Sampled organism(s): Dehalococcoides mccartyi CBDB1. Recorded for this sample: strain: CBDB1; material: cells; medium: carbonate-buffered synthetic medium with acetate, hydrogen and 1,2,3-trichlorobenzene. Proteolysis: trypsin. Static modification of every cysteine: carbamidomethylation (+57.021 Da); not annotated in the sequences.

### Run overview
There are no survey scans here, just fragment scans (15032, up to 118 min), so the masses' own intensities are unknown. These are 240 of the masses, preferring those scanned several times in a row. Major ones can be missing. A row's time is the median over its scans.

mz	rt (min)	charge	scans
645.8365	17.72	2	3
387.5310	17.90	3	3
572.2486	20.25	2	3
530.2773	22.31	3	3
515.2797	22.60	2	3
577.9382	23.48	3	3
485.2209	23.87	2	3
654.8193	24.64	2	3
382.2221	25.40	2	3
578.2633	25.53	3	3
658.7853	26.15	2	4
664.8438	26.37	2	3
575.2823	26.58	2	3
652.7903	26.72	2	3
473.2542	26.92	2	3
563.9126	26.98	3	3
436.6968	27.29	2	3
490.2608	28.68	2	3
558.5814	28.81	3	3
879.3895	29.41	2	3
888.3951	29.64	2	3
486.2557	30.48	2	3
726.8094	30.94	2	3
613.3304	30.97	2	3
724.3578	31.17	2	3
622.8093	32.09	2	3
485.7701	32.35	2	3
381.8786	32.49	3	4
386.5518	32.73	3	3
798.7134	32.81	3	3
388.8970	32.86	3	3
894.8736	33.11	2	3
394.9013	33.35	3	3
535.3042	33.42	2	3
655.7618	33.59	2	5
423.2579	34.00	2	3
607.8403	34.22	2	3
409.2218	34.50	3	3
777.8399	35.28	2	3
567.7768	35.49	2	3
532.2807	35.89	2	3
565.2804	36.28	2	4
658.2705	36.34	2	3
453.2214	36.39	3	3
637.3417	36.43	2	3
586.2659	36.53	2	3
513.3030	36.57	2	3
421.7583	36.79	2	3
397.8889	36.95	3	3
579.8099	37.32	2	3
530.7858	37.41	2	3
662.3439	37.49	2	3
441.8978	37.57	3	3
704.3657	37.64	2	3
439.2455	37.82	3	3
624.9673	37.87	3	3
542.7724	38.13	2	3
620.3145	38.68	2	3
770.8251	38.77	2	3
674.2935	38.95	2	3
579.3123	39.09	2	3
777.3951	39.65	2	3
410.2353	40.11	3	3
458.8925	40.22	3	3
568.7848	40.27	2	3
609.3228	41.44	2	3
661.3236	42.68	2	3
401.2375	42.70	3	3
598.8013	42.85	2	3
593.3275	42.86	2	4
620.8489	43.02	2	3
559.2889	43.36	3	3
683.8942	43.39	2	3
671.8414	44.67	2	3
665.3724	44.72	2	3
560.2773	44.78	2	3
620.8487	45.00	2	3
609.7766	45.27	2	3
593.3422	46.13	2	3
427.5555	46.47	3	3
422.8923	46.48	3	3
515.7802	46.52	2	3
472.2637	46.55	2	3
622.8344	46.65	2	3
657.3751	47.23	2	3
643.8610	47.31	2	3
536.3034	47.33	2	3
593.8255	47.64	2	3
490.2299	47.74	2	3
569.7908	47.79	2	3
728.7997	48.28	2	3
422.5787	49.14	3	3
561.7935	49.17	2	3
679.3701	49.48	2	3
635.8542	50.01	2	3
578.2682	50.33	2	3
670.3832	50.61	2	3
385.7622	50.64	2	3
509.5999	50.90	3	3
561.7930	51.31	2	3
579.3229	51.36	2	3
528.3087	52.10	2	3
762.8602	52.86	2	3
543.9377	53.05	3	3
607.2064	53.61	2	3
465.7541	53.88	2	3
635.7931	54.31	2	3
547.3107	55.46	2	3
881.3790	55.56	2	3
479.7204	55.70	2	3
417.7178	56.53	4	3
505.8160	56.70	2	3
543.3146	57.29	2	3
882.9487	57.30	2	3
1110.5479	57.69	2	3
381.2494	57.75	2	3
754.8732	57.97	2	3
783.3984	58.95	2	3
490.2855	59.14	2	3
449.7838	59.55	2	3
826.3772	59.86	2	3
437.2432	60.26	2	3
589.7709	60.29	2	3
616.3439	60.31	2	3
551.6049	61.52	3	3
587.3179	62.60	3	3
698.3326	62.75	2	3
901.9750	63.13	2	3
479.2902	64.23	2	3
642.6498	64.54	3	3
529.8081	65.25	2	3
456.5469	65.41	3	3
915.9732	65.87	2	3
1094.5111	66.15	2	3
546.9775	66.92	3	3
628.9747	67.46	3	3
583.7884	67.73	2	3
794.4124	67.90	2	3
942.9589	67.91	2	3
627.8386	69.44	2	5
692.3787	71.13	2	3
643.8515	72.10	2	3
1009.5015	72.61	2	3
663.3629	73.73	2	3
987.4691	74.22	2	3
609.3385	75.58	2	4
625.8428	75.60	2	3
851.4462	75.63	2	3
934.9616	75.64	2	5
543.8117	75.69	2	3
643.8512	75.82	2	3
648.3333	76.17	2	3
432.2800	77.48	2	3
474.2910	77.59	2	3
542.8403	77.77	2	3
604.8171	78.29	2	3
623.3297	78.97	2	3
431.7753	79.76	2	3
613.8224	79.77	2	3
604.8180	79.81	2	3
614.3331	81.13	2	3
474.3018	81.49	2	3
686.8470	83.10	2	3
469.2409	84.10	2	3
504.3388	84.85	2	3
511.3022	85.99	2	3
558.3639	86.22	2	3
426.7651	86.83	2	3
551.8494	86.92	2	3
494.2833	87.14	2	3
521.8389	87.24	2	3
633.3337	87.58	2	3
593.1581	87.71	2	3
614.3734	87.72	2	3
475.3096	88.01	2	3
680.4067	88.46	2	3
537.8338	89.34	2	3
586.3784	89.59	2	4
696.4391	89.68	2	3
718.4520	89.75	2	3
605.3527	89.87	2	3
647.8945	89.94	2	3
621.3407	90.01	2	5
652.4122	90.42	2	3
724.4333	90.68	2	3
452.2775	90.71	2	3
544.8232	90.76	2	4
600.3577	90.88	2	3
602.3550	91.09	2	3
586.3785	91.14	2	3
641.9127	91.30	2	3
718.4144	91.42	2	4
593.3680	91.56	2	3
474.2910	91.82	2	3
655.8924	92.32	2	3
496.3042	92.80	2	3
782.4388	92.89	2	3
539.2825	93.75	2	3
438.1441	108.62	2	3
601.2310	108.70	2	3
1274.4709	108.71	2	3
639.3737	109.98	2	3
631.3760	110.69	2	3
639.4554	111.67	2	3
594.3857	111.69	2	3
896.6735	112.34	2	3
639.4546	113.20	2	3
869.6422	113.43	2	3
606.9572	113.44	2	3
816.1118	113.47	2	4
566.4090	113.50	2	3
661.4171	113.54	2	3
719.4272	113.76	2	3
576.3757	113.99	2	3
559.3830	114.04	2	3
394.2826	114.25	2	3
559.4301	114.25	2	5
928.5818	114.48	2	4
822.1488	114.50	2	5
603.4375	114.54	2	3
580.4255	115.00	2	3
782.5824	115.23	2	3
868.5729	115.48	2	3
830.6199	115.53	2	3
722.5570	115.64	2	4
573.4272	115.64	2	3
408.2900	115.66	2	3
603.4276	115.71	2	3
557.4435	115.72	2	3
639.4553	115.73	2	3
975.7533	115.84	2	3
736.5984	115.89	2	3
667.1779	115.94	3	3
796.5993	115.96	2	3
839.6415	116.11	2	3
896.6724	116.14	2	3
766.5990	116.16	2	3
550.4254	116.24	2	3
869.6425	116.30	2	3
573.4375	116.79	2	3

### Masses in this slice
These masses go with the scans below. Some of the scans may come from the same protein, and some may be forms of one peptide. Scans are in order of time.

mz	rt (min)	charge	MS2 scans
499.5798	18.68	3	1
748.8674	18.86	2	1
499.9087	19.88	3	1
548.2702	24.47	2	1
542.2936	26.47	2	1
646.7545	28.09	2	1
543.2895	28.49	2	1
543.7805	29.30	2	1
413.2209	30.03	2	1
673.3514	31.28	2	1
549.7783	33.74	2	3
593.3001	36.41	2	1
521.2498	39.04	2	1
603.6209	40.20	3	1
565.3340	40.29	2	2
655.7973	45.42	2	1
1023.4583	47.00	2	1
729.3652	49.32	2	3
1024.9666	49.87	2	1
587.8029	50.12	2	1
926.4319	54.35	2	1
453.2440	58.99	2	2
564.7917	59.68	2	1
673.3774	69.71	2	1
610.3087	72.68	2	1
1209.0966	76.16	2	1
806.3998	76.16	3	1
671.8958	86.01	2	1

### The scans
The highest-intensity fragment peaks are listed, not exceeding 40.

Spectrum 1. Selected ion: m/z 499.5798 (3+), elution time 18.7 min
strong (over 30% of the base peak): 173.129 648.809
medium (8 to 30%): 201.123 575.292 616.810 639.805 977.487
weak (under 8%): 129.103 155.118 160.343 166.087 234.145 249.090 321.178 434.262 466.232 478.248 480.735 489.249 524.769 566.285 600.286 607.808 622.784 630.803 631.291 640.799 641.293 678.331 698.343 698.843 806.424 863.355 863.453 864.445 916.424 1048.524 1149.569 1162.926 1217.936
Peak labels: y(1)-H2O 129.103, a(2) 173.129, b(2) 201.123, y(2) 234.145, internal M[+15.9949]T 249.090, y(3) 321.178, y(4) 434.262, prec-CH4SO 3+ 478.248, y(9)-NH3 2+ 480.735, y(9) 2+ 489.249, y(10) 2+ 524.769, y(11)-H2O 2+ 566.285, y(11) 2+ 575.292, y(12)-CH4SO 2+ 616.810, y(12)-H2O 2+ 639.805, y(12) 2+ 648.809, y(6) 678.331, y(13) 2+ 698.343, y(13) 2+ iso1 698.843, y(7) 806.424, y(8) 863.453, y(9) 977.487, y(10) 1048.524, y(11) 1149.569
Proposed peptide: TVM[+15.9949]TANGKEDLSSK (very strong)
From: Lipoprotein (cbdbA227, A0A916KLR5)

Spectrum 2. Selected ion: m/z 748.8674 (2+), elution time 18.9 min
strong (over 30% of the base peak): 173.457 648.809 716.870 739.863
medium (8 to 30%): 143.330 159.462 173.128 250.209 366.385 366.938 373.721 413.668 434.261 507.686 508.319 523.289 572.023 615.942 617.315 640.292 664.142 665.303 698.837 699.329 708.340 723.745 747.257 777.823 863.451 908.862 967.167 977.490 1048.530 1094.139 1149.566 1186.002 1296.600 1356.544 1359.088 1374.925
Same neutral mass as scan 1, in a different charge state and at about the same time. Shared peaks include that scan's y(4), y(8), y(9), y(10), y(11) and y(12) 2+.
Peak labels: a(2) 173.128, y(4) 434.261, y(12)-NH3 2+ 640.292, y(12) 2+ 648.809, prec-CH4SO 2+ 716.870, prec-H2O 2+ 739.863, y(8) 863.451, y(9) 977.490, y(10) 1048.530, y(11) 1149.566, y(12) 1296.600
Proposed peptide: TVM[+15.9949]TANGKEDLSSK (strong)
From: Lipoprotein (cbdbA227, A0A916KLR5)

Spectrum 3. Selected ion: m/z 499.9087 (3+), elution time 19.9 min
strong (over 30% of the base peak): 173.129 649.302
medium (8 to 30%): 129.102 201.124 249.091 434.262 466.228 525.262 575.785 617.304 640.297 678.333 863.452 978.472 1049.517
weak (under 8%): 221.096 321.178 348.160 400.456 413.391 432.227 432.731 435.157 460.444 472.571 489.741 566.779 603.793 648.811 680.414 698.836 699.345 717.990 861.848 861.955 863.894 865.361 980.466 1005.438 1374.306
Relative to scan 2, this peptide measures about 0.98 Da heavier. The peaks in common include that scan's y(4) and y(8). Moved by the same mass, divided by the ion's charge: scan 2's y(9) to 978.472, y(10) to 1049.517, y(12) 2+ to 649.302.
Peak labels: y(1)-H2O 129.102, a(2) 173.129, b(2) 201.124, internal M[+15.9949]T-CO 221.096, internal M[+15.9949]T 249.091, y(3) 321.178, b(3) 348.160, y(8) 2+ 432.227, y(8) 2+ iso1 432.731, y(4) 434.262, internal M[+15.9949]TAN[+0.9840] 435.157, y(13) 3+ 466.228, y(9) 2+ 489.741, y(10) 2+ 525.262, y(11)-H2O 2+ 566.779, y(11) 2+ 575.785, y(12)-CH4SO 2+ 617.304, y(12)-H2O 2+ 640.297, y(12) 2+ 649.302, y(6) 678.333, y(13) 2+ 698.836, y(8) 863.452, y(9) 978.472, y(10) 1049.517
Proposed peptide: TVM[+15.9949]TAN[+0.9840]GKEDLSSK (very strong)
From: Lipoprotein (cbdbA227, A0A916KLR5)

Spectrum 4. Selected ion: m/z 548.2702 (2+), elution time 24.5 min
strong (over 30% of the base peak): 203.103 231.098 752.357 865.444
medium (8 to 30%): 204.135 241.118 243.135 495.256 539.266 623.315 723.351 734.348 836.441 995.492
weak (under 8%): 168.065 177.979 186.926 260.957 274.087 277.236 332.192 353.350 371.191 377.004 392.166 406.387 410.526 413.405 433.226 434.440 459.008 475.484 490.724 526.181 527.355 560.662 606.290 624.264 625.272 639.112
Peak labels: a(2) 203.103, y(2) 204.135, b(2) 231.098, internal EL 243.135, y(3) 332.192, internal LEQ 371.191, y(7) 2+ 433.226, y(4) 495.256, prec-H2O 2+ 539.266, y(5)-NH3 606.290, y(5) 623.315, y(6)-H2O 734.348, y(6) 752.357, y(7) 865.444
Proposed peptide: TELEQYQGK (very strong)
From: Conserved domain protein (cbdbA799, A0A916NUY1)

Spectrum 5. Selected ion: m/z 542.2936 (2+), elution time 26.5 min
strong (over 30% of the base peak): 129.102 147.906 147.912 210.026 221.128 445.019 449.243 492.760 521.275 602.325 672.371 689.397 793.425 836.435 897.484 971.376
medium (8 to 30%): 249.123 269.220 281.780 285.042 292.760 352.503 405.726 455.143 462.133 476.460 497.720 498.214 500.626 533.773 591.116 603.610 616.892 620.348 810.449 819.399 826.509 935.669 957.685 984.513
Peak labels: no assignments
Proposed peptide: unknown

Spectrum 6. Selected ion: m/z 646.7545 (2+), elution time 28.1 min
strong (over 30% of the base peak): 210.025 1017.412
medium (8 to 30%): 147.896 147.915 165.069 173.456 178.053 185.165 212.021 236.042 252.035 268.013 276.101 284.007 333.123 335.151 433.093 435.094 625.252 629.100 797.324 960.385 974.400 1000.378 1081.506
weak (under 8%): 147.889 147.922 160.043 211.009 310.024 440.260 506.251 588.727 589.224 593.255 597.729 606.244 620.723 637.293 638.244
Peak labels: no assignments
Proposed peptide: not identified

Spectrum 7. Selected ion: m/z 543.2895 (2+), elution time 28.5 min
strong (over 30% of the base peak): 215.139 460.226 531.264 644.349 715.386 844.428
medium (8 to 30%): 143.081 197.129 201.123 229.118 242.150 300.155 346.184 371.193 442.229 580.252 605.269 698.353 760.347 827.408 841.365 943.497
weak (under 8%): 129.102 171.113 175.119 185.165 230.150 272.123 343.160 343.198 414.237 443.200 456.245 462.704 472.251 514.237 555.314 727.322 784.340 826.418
Peak labels: b(2) 143.081, internal AV 171.113, y(1) 175.119, internal VE-CO 201.123, internal VE 229.118, b(3) 242.150, internal AVE 300.155, a(4) 343.198, y(3) 346.184, b(4) 371.193, a(5) 414.237, b(5) 442.229, y(4)-NH3 443.200, y(4) 460.226, y(9) 2+ 472.251, y(5)-NH3 514.237, y(5) 531.264, b(6) 555.314, y(6) 644.349, y(7)-NH3 698.353, y(7) 715.386, y(8)-H2O 826.418, y(8)-NH3 827.408, y(8) 844.428, y(9) 943.497
Proposed peptide: AAVEALANGNR (very strong)
From: Carbamoyl phosphate synthase large chain (carB, A0A916KMT1)

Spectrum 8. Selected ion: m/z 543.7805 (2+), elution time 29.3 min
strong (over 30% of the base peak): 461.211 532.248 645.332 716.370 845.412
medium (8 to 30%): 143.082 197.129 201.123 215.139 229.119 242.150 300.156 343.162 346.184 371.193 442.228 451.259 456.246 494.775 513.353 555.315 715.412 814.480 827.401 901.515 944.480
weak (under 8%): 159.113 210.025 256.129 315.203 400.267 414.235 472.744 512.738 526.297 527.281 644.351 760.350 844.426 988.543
Compared with scan 7, this peptide measures about 0.98 Da heavier. Shared peaks include scan 7's b(2), b(3), b(4), b(5), b(6) and y(3). Moved by the same mass: scan 7's y(4) to 461.211, y(5) to 532.248, y(6) to 645.332, y(7) to 716.370, y(8) to 845.412.
Peak labels: b(2) 143.082, internal VE-CO 201.123, internal VE 229.119, b(3) 242.150, internal AVE 300.156, y(3) 346.184, b(4) 371.193, a(5) 414.235, b(5) 442.228, y(4) 461.211, y(9) 2+ 472.744, y(5) 532.248, b(6) 555.315, y(6) 645.332, y(7) 716.370, y(8)-H2O 827.401, y(8) 845.412, y(9) 944.480
Proposed peptide: AAVEALAN[+0.9840]GNR (very strong)
From: Carbamoyl phosphate synthase large chain (carB, A0A916KMT1)

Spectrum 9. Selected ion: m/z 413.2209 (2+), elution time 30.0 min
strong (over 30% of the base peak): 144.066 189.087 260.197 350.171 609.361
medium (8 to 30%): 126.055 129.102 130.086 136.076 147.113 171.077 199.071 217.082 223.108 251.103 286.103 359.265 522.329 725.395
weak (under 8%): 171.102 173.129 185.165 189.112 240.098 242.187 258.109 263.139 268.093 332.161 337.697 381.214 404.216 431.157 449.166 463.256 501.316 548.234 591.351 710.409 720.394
Peak labels: y(1)-H2O 129.102, y(1)-NH3 130.086, Imm-Y 136.076, y(1) 147.113, a(2) 189.087, b(2)-H2O 199.071, b(2) 217.082, internal SY-CO 223.108, y(2)-H2O 242.187, internal SY 251.103, y(2) 260.197, internal YV 263.139, b(3)-H2O 286.103, internal SYV-H2O 332.161, internal SYV 350.171, y(3) 359.265, prec-H2O 2+ 404.216, b(4)-H2O 449.166, internal SYVI 463.256, y(4) 522.329, b(5)-H2O 548.234, y(5)-H2O 591.351, y(5) 609.361, y(6) 710.409
Proposed peptide: DTSYVIK (very strong)
From: Lipoprotein (cbdbA227, A0A916KLR5)

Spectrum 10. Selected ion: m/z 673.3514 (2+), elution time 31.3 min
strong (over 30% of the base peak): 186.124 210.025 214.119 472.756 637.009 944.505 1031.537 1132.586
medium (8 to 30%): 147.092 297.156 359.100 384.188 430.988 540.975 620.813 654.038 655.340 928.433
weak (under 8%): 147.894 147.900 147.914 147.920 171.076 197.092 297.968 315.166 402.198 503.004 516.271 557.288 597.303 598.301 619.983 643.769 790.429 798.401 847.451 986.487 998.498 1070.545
Peak labels: a(2) 186.124, b(2)-NH3 197.092, b(2) 214.119, b(3)-H2O 297.156, b(3) 315.166, b(4)-H2O 384.188, b(4) 402.198, y(10) 2+ 472.756, y(11) 2+ 516.271, y(8) 790.429, y(9) 847.451, y(10) 944.505, y(11) 1031.537, y(12) 1132.586
Proposed peptide: NVTSPGGTTAEAIK (strong)
From: Pyrroline-5-carboxylate reductase (proC, A0A916KLN6)

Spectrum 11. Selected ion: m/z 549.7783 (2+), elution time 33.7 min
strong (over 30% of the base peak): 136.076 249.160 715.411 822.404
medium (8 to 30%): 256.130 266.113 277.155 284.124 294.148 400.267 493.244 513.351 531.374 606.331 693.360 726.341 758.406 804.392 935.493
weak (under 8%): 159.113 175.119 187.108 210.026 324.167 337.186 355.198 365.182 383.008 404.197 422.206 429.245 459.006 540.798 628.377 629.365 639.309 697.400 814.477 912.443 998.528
Peak labels: Imm-Y 136.076, a(2) 249.160, b(2) 277.155, y(2) 294.148, y(3)-H2O 404.197, y(3) 422.206, y(4)-CH4SO 429.245, y(4) 493.244, y(5) 606.331, y(6)-CH4SO 629.365, y(6) 693.360, y(7)-CH4SO 758.406, y(7)-H2O 804.392, y(7) 822.404, y(8) 935.493
Proposed peptide: YIESLAQM[+15.9949]K (very strong)
From: Conserved domain protein (cbdbA799, A0A916NUY1)

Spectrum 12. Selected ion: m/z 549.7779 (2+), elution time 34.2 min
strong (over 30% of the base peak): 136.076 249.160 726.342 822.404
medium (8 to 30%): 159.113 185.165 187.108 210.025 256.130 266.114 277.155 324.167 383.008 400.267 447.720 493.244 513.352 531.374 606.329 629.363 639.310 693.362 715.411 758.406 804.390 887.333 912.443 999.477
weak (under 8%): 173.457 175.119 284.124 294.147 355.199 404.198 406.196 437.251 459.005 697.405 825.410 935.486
Same precursor as scan 11. The peaks in common include scan 11's b(2), y(2), y(4), y(5), y(6), y(7) and y(8).
Peak labels: Imm-Y 136.076, a(2) 249.160, b(2) 277.155, y(2) 294.147, y(3)-H2O 404.198, b(3) 406.196, y(4) 493.244, y(5) 606.329, y(6)-CH4SO 629.363, y(6) 693.362, y(7)-CH4SO 758.406, y(7)-H2O 804.390, y(7) 822.404, y(8) 935.486
Proposed peptide: YIESLAQM[+15.9949]K (very strong)
From: Conserved domain protein (cbdbA799, A0A916NUY1)

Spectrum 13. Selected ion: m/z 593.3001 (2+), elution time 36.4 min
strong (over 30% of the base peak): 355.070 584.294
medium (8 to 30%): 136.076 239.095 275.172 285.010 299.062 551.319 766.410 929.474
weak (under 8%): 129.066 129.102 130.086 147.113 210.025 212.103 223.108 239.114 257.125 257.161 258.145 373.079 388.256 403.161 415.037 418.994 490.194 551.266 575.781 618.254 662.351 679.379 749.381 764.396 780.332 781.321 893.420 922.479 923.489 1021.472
Peak labels: y(1)-H2O 129.102, y(1)-NH3 130.086, Imm-Y 136.076, y(1) 147.113, b(2)-H2O 239.114, b(2) 257.125, y(2)-H2O 257.161, y(2)-NH3 258.145, y(2) 275.172, y(3) 388.256, b(3)-NH3 403.161, b(4)-NH3 490.194, y(4) 551.319, prec-H2O 2+ 584.294, b(5)-NH3 618.254, y(5)-NH3 662.351, y(5) 679.379, y(6)-NH3 749.381, y(6) 766.410, b(6)-H2O 780.332, b(6)-NH3 781.321, b(7)-H2O 893.420, y(7) 929.474, b(8)-H2O 1021.472
Proposed peptide: QQYSQYLQK (very strong)
From: Conserved domain protein (cbdbA799, A0A916NUY1)

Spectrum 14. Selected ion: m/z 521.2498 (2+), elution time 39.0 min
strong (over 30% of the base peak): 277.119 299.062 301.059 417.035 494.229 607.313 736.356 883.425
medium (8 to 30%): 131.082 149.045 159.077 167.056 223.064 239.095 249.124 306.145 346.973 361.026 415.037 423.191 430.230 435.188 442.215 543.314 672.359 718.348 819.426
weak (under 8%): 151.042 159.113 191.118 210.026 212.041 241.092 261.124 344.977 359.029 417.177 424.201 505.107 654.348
Peak labels: a(2) 131.082, b(2) 159.077, internal FE-CO 249.124, internal FE 277.119, b(3) 306.145, b(4)-H2O 417.177, y(3) 423.191, y(4)-CH4SO 430.230, b(4) 435.188, y(7) 2+ 442.215, y(4) 494.229, y(5)-CH4SO 543.314, y(5) 607.313, y(6)-CH4SO 672.359, y(6)-H2O 718.348, y(6) 736.356, y(7)-CH4SO 819.426, y(7) 883.425
Proposed peptide: SAFEIAM[+15.9949]EK (very strong)
From: Conserved domain protein (cbdbA799, A0A916NUY1)

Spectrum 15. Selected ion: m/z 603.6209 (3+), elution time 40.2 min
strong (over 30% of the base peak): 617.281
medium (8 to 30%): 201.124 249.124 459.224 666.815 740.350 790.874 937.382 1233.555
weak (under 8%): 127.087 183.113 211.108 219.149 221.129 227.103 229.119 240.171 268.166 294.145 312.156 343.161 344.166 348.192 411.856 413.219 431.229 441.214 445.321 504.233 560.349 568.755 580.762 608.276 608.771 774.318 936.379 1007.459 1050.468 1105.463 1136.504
Peak labels: a(2) 201.124, b(2)-H2O 211.108, internal TF-CO 221.129, internal PE 227.103, b(2) 229.119, internal TF 249.124, b(3)-H2O 312.156, internal VTF 348.192, b(4)-H2O 459.224, y(8) 2+ 504.233, y(9) 2+ 568.755, y(10)-H2O 2+ 608.276, y(10)-NH3 2+ 608.771, y(10) 2+ 617.281, y(11) 2+ 666.815, y(12) 2+ 740.350, y(13) 2+ 790.874, y(8) 1007.459, y(9) 1136.504, y(10) 1233.555
Proposed peptide: EVTFVPETANRECEK (strong)
From: Hydrogenase subunit HymC (cbdbA848, A0A916KMH7)

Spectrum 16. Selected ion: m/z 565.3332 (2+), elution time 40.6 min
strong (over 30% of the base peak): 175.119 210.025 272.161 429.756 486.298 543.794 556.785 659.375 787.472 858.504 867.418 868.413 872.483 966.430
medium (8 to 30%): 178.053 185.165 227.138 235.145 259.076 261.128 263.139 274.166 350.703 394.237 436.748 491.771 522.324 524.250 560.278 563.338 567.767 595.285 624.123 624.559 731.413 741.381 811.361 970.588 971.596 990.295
Peak labels: y(1) 175.119, b(3) 272.161, y(6) 2+ 394.237, y(7) 2+ 429.756, y(8) 2+ 486.298, y(5) 659.375, y(6) 787.472, y(7) 858.504, y(8) 971.596
Proposed peptide: SALAKEEILR (strong)
From: Deoxyuridine 5'-triphosphatenucleotidohydrolase (dut, A0A916KLV8)

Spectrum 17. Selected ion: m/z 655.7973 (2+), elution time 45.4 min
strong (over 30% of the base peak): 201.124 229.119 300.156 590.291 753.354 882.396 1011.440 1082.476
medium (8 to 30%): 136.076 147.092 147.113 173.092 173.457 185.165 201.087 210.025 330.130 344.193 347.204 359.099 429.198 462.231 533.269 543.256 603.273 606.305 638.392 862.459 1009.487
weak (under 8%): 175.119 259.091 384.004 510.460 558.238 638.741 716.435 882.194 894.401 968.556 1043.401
Peak labels: Imm-Y 136.076, internal TA 173.092, y(1) 175.119, internal AE 201.087, a(2) 201.124, b(2) 229.119, internal EE 259.091, b(3) 300.156, internal AEE 330.130, y(3) 347.204, b(4) 429.198, y(4) 462.231, y(5) 533.269, b(5) 558.238, y(6) 590.291, y(7) 753.354, y(8) 882.396, y(9) 1011.440, y(10) 1082.476
Proposed peptide: DLAEEYGADTAR (very strong)
From: Hydrogenase subunit HymC (cbdbA848, A0A916KMH7)

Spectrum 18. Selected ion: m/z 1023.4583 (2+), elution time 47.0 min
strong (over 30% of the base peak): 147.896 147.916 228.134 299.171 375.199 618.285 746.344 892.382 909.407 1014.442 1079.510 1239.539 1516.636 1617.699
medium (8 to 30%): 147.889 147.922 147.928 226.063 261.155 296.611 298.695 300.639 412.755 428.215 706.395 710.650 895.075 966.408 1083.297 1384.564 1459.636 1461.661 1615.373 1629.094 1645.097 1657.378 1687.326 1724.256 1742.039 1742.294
Peak labels: b(2) 228.134, y(2) 261.155, b(3) 299.171, y(3) 375.199, b(4) 428.215, y(5) 618.285, y(6) 746.344, y(7)-NH3 892.382, y(7) 909.407, b(9) 966.408, prec-NH3 2+ 1014.442, y(9) 1079.510, y(10) 1239.539, y(12) 1459.636, y(13) 1516.636, y(14) 1617.699
Proposed peptide: LNAETGGYCGIYQNENKN as its M+1 isotope (very strong)
From: Deoxyuridine 5'-triphosphatenucleotidohydrolase (dut, A0A916KLV8)

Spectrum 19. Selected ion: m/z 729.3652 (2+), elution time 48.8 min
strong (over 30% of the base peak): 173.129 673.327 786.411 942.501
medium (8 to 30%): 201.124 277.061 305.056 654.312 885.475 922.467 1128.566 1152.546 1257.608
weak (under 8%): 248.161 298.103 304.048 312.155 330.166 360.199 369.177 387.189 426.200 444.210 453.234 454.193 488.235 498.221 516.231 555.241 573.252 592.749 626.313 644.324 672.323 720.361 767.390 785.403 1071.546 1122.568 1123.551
Peak labels: a(2) 173.129, b(2) 201.124, b(3)-H2O 312.155, b(3) 330.166, y(3) 360.199, b(4)-H2O 369.177, b(4) 387.189, a(5) 488.235, b(5)-H2O 498.221, b(5) 516.231, b(6)-H2O 555.241, b(6) 573.252, a(7) 644.324, b(7)-H2O 654.312, b(7) 672.323, y(6) 673.327, prec-H2O 2+ 720.361, b(8)-H2O 767.390, b(8) 785.403, y(7) 786.411, y(8) 885.475, y(9) 942.501, y(10) 1071.546, y(11) 1128.566, y(12) 1257.608
Proposed peptide: SLEGEGVLPTDNAR (very strong)
From: Deoxyuridine 5'-triphosphatenucleotidohydrolase (dut, A0A916KLV8)

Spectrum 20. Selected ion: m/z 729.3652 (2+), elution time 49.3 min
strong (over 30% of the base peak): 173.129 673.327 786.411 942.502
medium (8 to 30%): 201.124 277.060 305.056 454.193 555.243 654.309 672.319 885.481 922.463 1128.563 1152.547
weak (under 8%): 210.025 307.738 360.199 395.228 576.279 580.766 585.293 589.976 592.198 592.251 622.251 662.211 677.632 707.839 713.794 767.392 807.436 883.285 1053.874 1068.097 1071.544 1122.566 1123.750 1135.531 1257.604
Same precursor as scan 19. Shared peaks include scan 19's y(3), y(6), y(7), y(8), y(9), y(10), y(11) and y(12).
Peak labels: a(2) 173.129, b(2) 201.124, y(3) 360.199, b(6)-H2O 555.243, y(5) 576.279, b(7)-H2O 654.309, b(7) 672.319, y(6) 673.327, b(8)-H2O 767.392, y(7) 786.411, y(8) 885.481, y(9) 942.502, y(10) 1071.544, y(11) 1128.563, y(12) 1257.604
Proposed peptide: SLEGEGVLPTDNAR (very strong)
From: Deoxyuridine 5'-triphosphatenucleotidohydrolase (dut, A0A916KLV8)

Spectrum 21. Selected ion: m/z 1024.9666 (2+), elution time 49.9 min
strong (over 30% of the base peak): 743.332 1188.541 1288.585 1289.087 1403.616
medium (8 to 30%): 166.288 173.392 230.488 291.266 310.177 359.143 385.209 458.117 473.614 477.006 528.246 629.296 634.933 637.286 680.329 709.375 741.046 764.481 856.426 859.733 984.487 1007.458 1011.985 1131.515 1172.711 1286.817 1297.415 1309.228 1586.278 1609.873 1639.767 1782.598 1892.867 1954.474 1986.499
Peak labels: y(2) 310.177, b(4)-H2O 385.209, y(3) 528.246, y(4) 629.296, y(5) 743.332, y(6) 856.426, y(7) 984.487, y(8) 1131.515, y(9) 1188.541, b(12)-H2O 1288.585, y(11) 1403.616
Proposed peptide: ITSTDQNTGM[+15.9949]QLNTW[+31.9898]YK (strong)
From: Lipoprotein (cbdbA227, A0A916KLR5)

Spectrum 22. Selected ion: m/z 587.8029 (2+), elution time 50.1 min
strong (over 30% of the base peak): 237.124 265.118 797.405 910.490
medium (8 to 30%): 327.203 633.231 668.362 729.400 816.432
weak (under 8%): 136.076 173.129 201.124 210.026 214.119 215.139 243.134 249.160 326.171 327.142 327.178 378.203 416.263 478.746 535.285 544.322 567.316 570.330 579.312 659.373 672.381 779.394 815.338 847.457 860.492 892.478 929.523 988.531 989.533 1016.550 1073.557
Peak labels: Imm-Y 136.076, internal LE-CO 215.139, a(2) 237.124, internal LE 243.134, b(2) 265.118, y(6)-NH3 2+ 326.171, b(3) 378.203, y(5) 567.316, y(6) 668.362, y(7)-H2O 779.394, y(7) 797.405, y(8)-H2O 892.478, y(8) 910.490, y(9) 1073.557
Proposed peptide: TYLETSYGIK (very strong)
From: Pyrroline-5-carboxylate reductase (proC, A0A916KLN6)
Further peaks fit a co-eluting peptide: NM[+15.9949]GQDAISLSGQQAGIR (3+), giving y(4) 416.263, y(5) 544.322, b(6) 633.231, y(6) 672.381, y(7) 729.400, y(8) 816.432, y(9) 929.523, y(10) 1016.550

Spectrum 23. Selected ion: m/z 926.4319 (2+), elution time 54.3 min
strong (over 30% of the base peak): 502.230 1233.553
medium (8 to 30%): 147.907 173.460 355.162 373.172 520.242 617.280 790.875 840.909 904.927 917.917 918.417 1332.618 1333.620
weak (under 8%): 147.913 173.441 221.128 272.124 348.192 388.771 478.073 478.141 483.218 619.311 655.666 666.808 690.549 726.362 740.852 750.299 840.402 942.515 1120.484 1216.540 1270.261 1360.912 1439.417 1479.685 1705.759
Peak labels: b(2) 272.124, internal VTF 348.192, b(3)-H2O 355.162, b(3) 373.172, b(4)-H2O 502.230, b(4) 520.242, y(10) 2+ 617.280, b(5) 619.311, y(11) 2+ 666.808, y(13) 2+ 790.875, y(14) 2+ 840.402, y(14) 2+ iso1 840.909, prec-NH3 2+ 917.917, prec-NH3 2+ iso1 918.417, y(10)-NH3 1216.540, y(10) 1233.553, y(11) 1332.618, y(11) iso1 1333.620, y(12) 1479.685, b(14) 1705.759
Proposed peptide: [+43.0058]-EVTFVPETANRECEK (weak)
From: Hydrogenase subunit HymC (cbdbA848, A0A916KMH7), if the peptide is right

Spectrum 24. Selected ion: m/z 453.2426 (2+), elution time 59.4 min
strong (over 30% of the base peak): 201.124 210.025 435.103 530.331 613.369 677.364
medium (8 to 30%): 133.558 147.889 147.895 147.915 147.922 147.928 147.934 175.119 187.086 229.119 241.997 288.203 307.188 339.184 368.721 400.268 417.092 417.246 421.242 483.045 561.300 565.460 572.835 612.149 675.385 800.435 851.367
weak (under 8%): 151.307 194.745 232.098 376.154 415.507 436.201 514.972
Peak labels: y(1) 175.119, a(2) 201.124, b(2) 229.119, y(2) 288.203, y(5)-CH4SO 2+ 307.188, y(5) 2+ 339.184, b(3) 376.154, y(3) 417.246, prec-CH4SO 2+ 421.242, y(4) 530.331, y(5)-CH4SO 613.369, y(5) 677.364
Proposed peptide: DLM[+15.9949]LELR (very strong)
From: ABC transproter, ATP-binding protein (cbdbA834, A0A916NUZ5)

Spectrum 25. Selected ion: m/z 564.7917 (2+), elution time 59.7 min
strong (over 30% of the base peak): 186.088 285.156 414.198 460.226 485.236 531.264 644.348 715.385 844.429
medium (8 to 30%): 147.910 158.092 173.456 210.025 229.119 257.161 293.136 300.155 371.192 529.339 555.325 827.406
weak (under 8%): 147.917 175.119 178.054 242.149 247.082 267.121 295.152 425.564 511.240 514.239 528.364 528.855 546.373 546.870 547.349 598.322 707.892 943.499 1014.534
Against scan 7, the neutral mass is about 43.00 Da heavier. The peaks in common include scan 7's y(1), y(4), y(5), y(6), y(7), y(8) and y(9). Shifted by that mass: that scan's b(2) to 186.088, b(3) to 285.156, b(4) to 414.198, b(5) to 485.236, b(6) to 598.322.
Peak labels: a(2) 158.092, y(1) 175.119, b(2) 186.088, internal VE 229.119, a(3) 257.161, b(3) 285.156, internal AVE 300.155, internal AVEA 371.192, b(4) 414.198, y(4) 460.226, b(5) 485.236, y(5)-NH3 514.239, y(5) 531.264, b(6) 598.322, y(6) 644.348, y(7) 715.385, y(8)-NH3 827.406, y(8) 844.429, y(9) 943.499, y(10) 1014.534
Proposed peptide: [+43.0058]-AAVEALANGNR (strong)
From: Carbamoyl phosphate synthase large chain (carB, A0A916KMT1)

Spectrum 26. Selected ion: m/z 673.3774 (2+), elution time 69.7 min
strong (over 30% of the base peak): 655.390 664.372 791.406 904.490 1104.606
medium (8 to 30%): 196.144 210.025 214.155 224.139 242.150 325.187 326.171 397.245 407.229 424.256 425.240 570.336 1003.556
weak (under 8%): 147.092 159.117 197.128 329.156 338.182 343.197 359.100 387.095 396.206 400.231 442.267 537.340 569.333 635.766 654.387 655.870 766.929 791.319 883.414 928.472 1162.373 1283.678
Peak labels: a(2) 214.155, b(2)-H2O 224.139, b(2) 242.150, b(3)-H2O 325.187, b(3)-NH3 326.171, y(2) 338.182, b(3) 343.197, y(6) 2+ 396.206, b(4)-H2O 424.256, b(4)-NH3 425.240, b(4) 442.267, b(5)-H2O 537.340, prec-H2O 2+ 664.372, y(6) 791.406, y(7) 904.490, y(8) 1003.556, y(9) 1104.606
Proposed peptide: QITVLPLNEYR (very strong)
From: Carbamoyl phosphate synthase large chain (carB, A0A916KMT1)

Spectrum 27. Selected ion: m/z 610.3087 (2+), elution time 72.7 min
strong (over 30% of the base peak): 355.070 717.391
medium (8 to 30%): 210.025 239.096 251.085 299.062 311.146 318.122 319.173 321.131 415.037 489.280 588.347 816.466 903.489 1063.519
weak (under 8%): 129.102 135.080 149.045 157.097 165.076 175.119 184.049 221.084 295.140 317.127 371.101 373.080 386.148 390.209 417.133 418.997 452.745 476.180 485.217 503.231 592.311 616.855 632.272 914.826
Peak labels: a(1) 129.102, b(1) 157.097, y(1) 175.119, b(2) 317.127, y(3) 319.173, b(3)-H2O 386.148, y(4) 390.209, internal CSVE 476.180, b(4)-H2O 485.217, y(5) 489.280, b(4) 503.231, y(6) 588.347, b(5) 632.272, y(7) 717.391, y(8) 816.466, y(9) 903.489, y(10) 1063.519
Proposed peptide: [+43.0058]-ICSVEVVAGSR (strong)
From: Hydrogenase subunit HymC (cbdbA848, A0A916KMH7)

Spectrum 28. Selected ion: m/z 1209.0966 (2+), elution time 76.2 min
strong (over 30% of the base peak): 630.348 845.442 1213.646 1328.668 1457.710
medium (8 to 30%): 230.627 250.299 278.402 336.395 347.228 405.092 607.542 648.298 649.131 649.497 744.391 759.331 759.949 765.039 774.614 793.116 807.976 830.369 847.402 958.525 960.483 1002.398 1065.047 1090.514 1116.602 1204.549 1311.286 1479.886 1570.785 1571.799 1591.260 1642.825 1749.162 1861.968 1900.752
Peak labels: y(3) 347.228, y(6) 630.348, b(5) 648.298, y(7) 744.391, b(6)-NH3 759.331, b(7)-NH3 830.369, y(8) 845.442, b(7) 847.402, y(9) 958.525, b(8) 960.483, y(11) 1116.602, b(10) 1204.549, y(12) 1213.646, y(13) 1328.668, y(14) 1457.710, y(15) 1570.785, y(15) iso1 1571.799
Proposed peptide: YLNEQQAIEDPSAITNPADSLK (very strong)
From: Lipoprotein (cbdbA227, A0A916KLR5)

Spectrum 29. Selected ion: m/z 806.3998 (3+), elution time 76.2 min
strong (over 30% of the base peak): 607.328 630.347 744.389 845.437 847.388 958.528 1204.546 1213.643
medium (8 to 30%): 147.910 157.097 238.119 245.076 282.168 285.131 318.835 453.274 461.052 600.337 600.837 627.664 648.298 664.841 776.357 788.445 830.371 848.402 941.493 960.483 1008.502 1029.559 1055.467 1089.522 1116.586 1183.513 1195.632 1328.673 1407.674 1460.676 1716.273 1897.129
Same neutral mass as scan 28, in a different charge state and at about the same time. The peaks in common include that scan's b(10), y(6), y(7), y(8), y(9), y(11), y(12) and y(13).
Peak labels: internal ED 245.076, y(12) 2+ 607.328, y(6) 630.347, b(5) 648.298, y(13) 2+ 664.841, y(7) 744.389, b(6) 776.357, b(7)-NH3 830.371, y(8) 845.437, b(7) 847.388, y(9)-NH3 941.493, y(9) 958.528, b(8) 960.483, y(10) 1029.559, b(9) 1089.522, y(11) 1116.586, y(12)-H2O 1195.632, b(10) 1204.546, y(12) 1213.643, y(13) 1328.673
Proposed peptide: YLNEQQAIEDPSAITNPADSLK (very strong)
From: Lipoprotein (cbdbA227, A0A916KLR5)

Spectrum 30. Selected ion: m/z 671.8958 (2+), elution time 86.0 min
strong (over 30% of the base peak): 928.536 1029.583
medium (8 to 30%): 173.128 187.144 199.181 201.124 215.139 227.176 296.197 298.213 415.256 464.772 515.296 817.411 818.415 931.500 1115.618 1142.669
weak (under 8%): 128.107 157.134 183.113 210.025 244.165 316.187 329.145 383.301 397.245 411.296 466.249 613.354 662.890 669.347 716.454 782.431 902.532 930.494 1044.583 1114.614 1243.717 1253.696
Peak labels: a(2) 173.128, b(2)-H2O 183.113, internal TI-CO 187.144, b(2) 201.124, internal TI 215.139, b(3)-H2O 296.197, internal TIT 316.187, b(4)-H2O 397.245, b(4) 415.256, y(8) 2+ 464.772, y(9) 2+ 515.296, y(11)-H2O 2+ 613.354, prec-H2O 2+ 662.890, internal PDLTEL 669.347, y(6) 716.454, y(8) 928.536, y(9) 1029.583, y(10) 1142.669, y(11) 1243.717
Proposed peptide: VTITPDLTELIK (strong)
From: Lipoprotein (cbdbA227, A0A916KLR5)
Further peaks fit a co-eluting peptide: LIAILPEEFAPK (2+), giving b(2) 227.176, y(2) 244.165, b(3) 298.213, b(4) 411.296, y(7) 817.411, y(8) 930.494, y(10) 1114.614

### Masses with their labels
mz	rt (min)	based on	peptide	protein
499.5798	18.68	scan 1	TVM[+15.9949]TANGKEDLSSK	cbdbA227
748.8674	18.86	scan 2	TVM[+15.9949]TANGKEDLSSK	cbdbA227
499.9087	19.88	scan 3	TVM[+15.9949]TAN[+0.9840]GKEDLSSK	cbdbA227
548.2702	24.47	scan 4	TELEQYQGK	cbdbA799
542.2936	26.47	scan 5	unassigned	-
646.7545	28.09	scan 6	unassigned	-
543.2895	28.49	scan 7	AAVEALANGNR	carB
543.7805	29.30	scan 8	AAVEALAN[+0.9840]GNR	carB
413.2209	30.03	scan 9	DTSYVIK	cbdbA227
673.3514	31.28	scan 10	NVTSPGGTTAEAIK	proC
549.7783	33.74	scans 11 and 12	YIESLAQM[+15.9949]K	cbdbA799
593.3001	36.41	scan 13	QQYSQYLQK	cbdbA799
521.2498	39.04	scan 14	SAFEIAM[+15.9949]EK	cbdbA799
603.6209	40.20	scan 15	EVTFVPETANRECEK	cbdbA848
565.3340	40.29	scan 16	SALAKEEILR	dut
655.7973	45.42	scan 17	DLAEEYGADTAR	cbdbA848
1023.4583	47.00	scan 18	LNAETGGYCGIYQNENKN as its M+1 isotope	dut
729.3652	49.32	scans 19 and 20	SLEGEGVLPTDNAR	dut
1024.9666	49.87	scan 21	ITSTDQNTGM[+15.9949]QLNTW[+31.9898]YK	cbdbA227
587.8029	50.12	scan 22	TYLETSYGIK	proC
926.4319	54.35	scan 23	[+43.0058]-EVTFVPETANRECEK (only a guess)	cbdbA848, if the peptide is right
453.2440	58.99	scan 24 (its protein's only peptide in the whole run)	DLM[+15.9949]LELR	cbdbA834 (rests on one peptide)
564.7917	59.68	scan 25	[+43.0058]-AAVEALANGNR	carB
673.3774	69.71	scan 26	QITVLPLNEYR	carB
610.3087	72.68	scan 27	[+43.0058]-ICSVEVVAGSR	cbdbA848
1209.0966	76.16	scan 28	YLNEQQAIEDPSAITNPADSLK	cbdbA227
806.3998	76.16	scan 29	YLNEQQAIEDPSAITNPADSLK	cbdbA227
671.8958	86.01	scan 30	VTITPDLTELIK	cbdbA227

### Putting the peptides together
- Scans 1, 2, 3, 9, 21, 28, 29 and 30: 5 peptides of Lipoprotein (cbdbA227, A0A916KLR5). These scans cover residues 85-98, 131-147, 191-224 and 235-241 of its 285 residues.
- Scans 4, 11, 12, 13 and 14: 4 peptides of Conserved domain protein (cbdbA799, A0A916NUY1). These scans cover residues 6-14, 51-59, 136-144 and 181-189 of its 196 residues.
- Scans 7, 8, 25 and 26: 2 peptides of Carbamoyl phosphate synthase large chain (carB, A0A916KMT1). These scans cover residues 1062-1083 of its 1089 residues.
- Scans 10 and 22: 2 peptides of Pyrroline-5-carboxylate reductase (proC, A0A916KLN6). These scans cover residues 41-50 and 226-239 of its 267 residues.
- Scans 15, 17 and 27: 3 peptides of Hydrogenase subunit HymC (cbdbA848, A0A916KMH7). These scans cover residues 49-59, 106-117 and 154-168 of its 197 residues. Scan 23 may belong here too.
- Scans 16, 18, 19 and 20: 3 peptides of Deoxyuridine 5'-triphosphatenucleotidohydrolase (dut, A0A916KLV8). These scans cover residues 2-11, 44-57 and 153-170 of its 170 residues.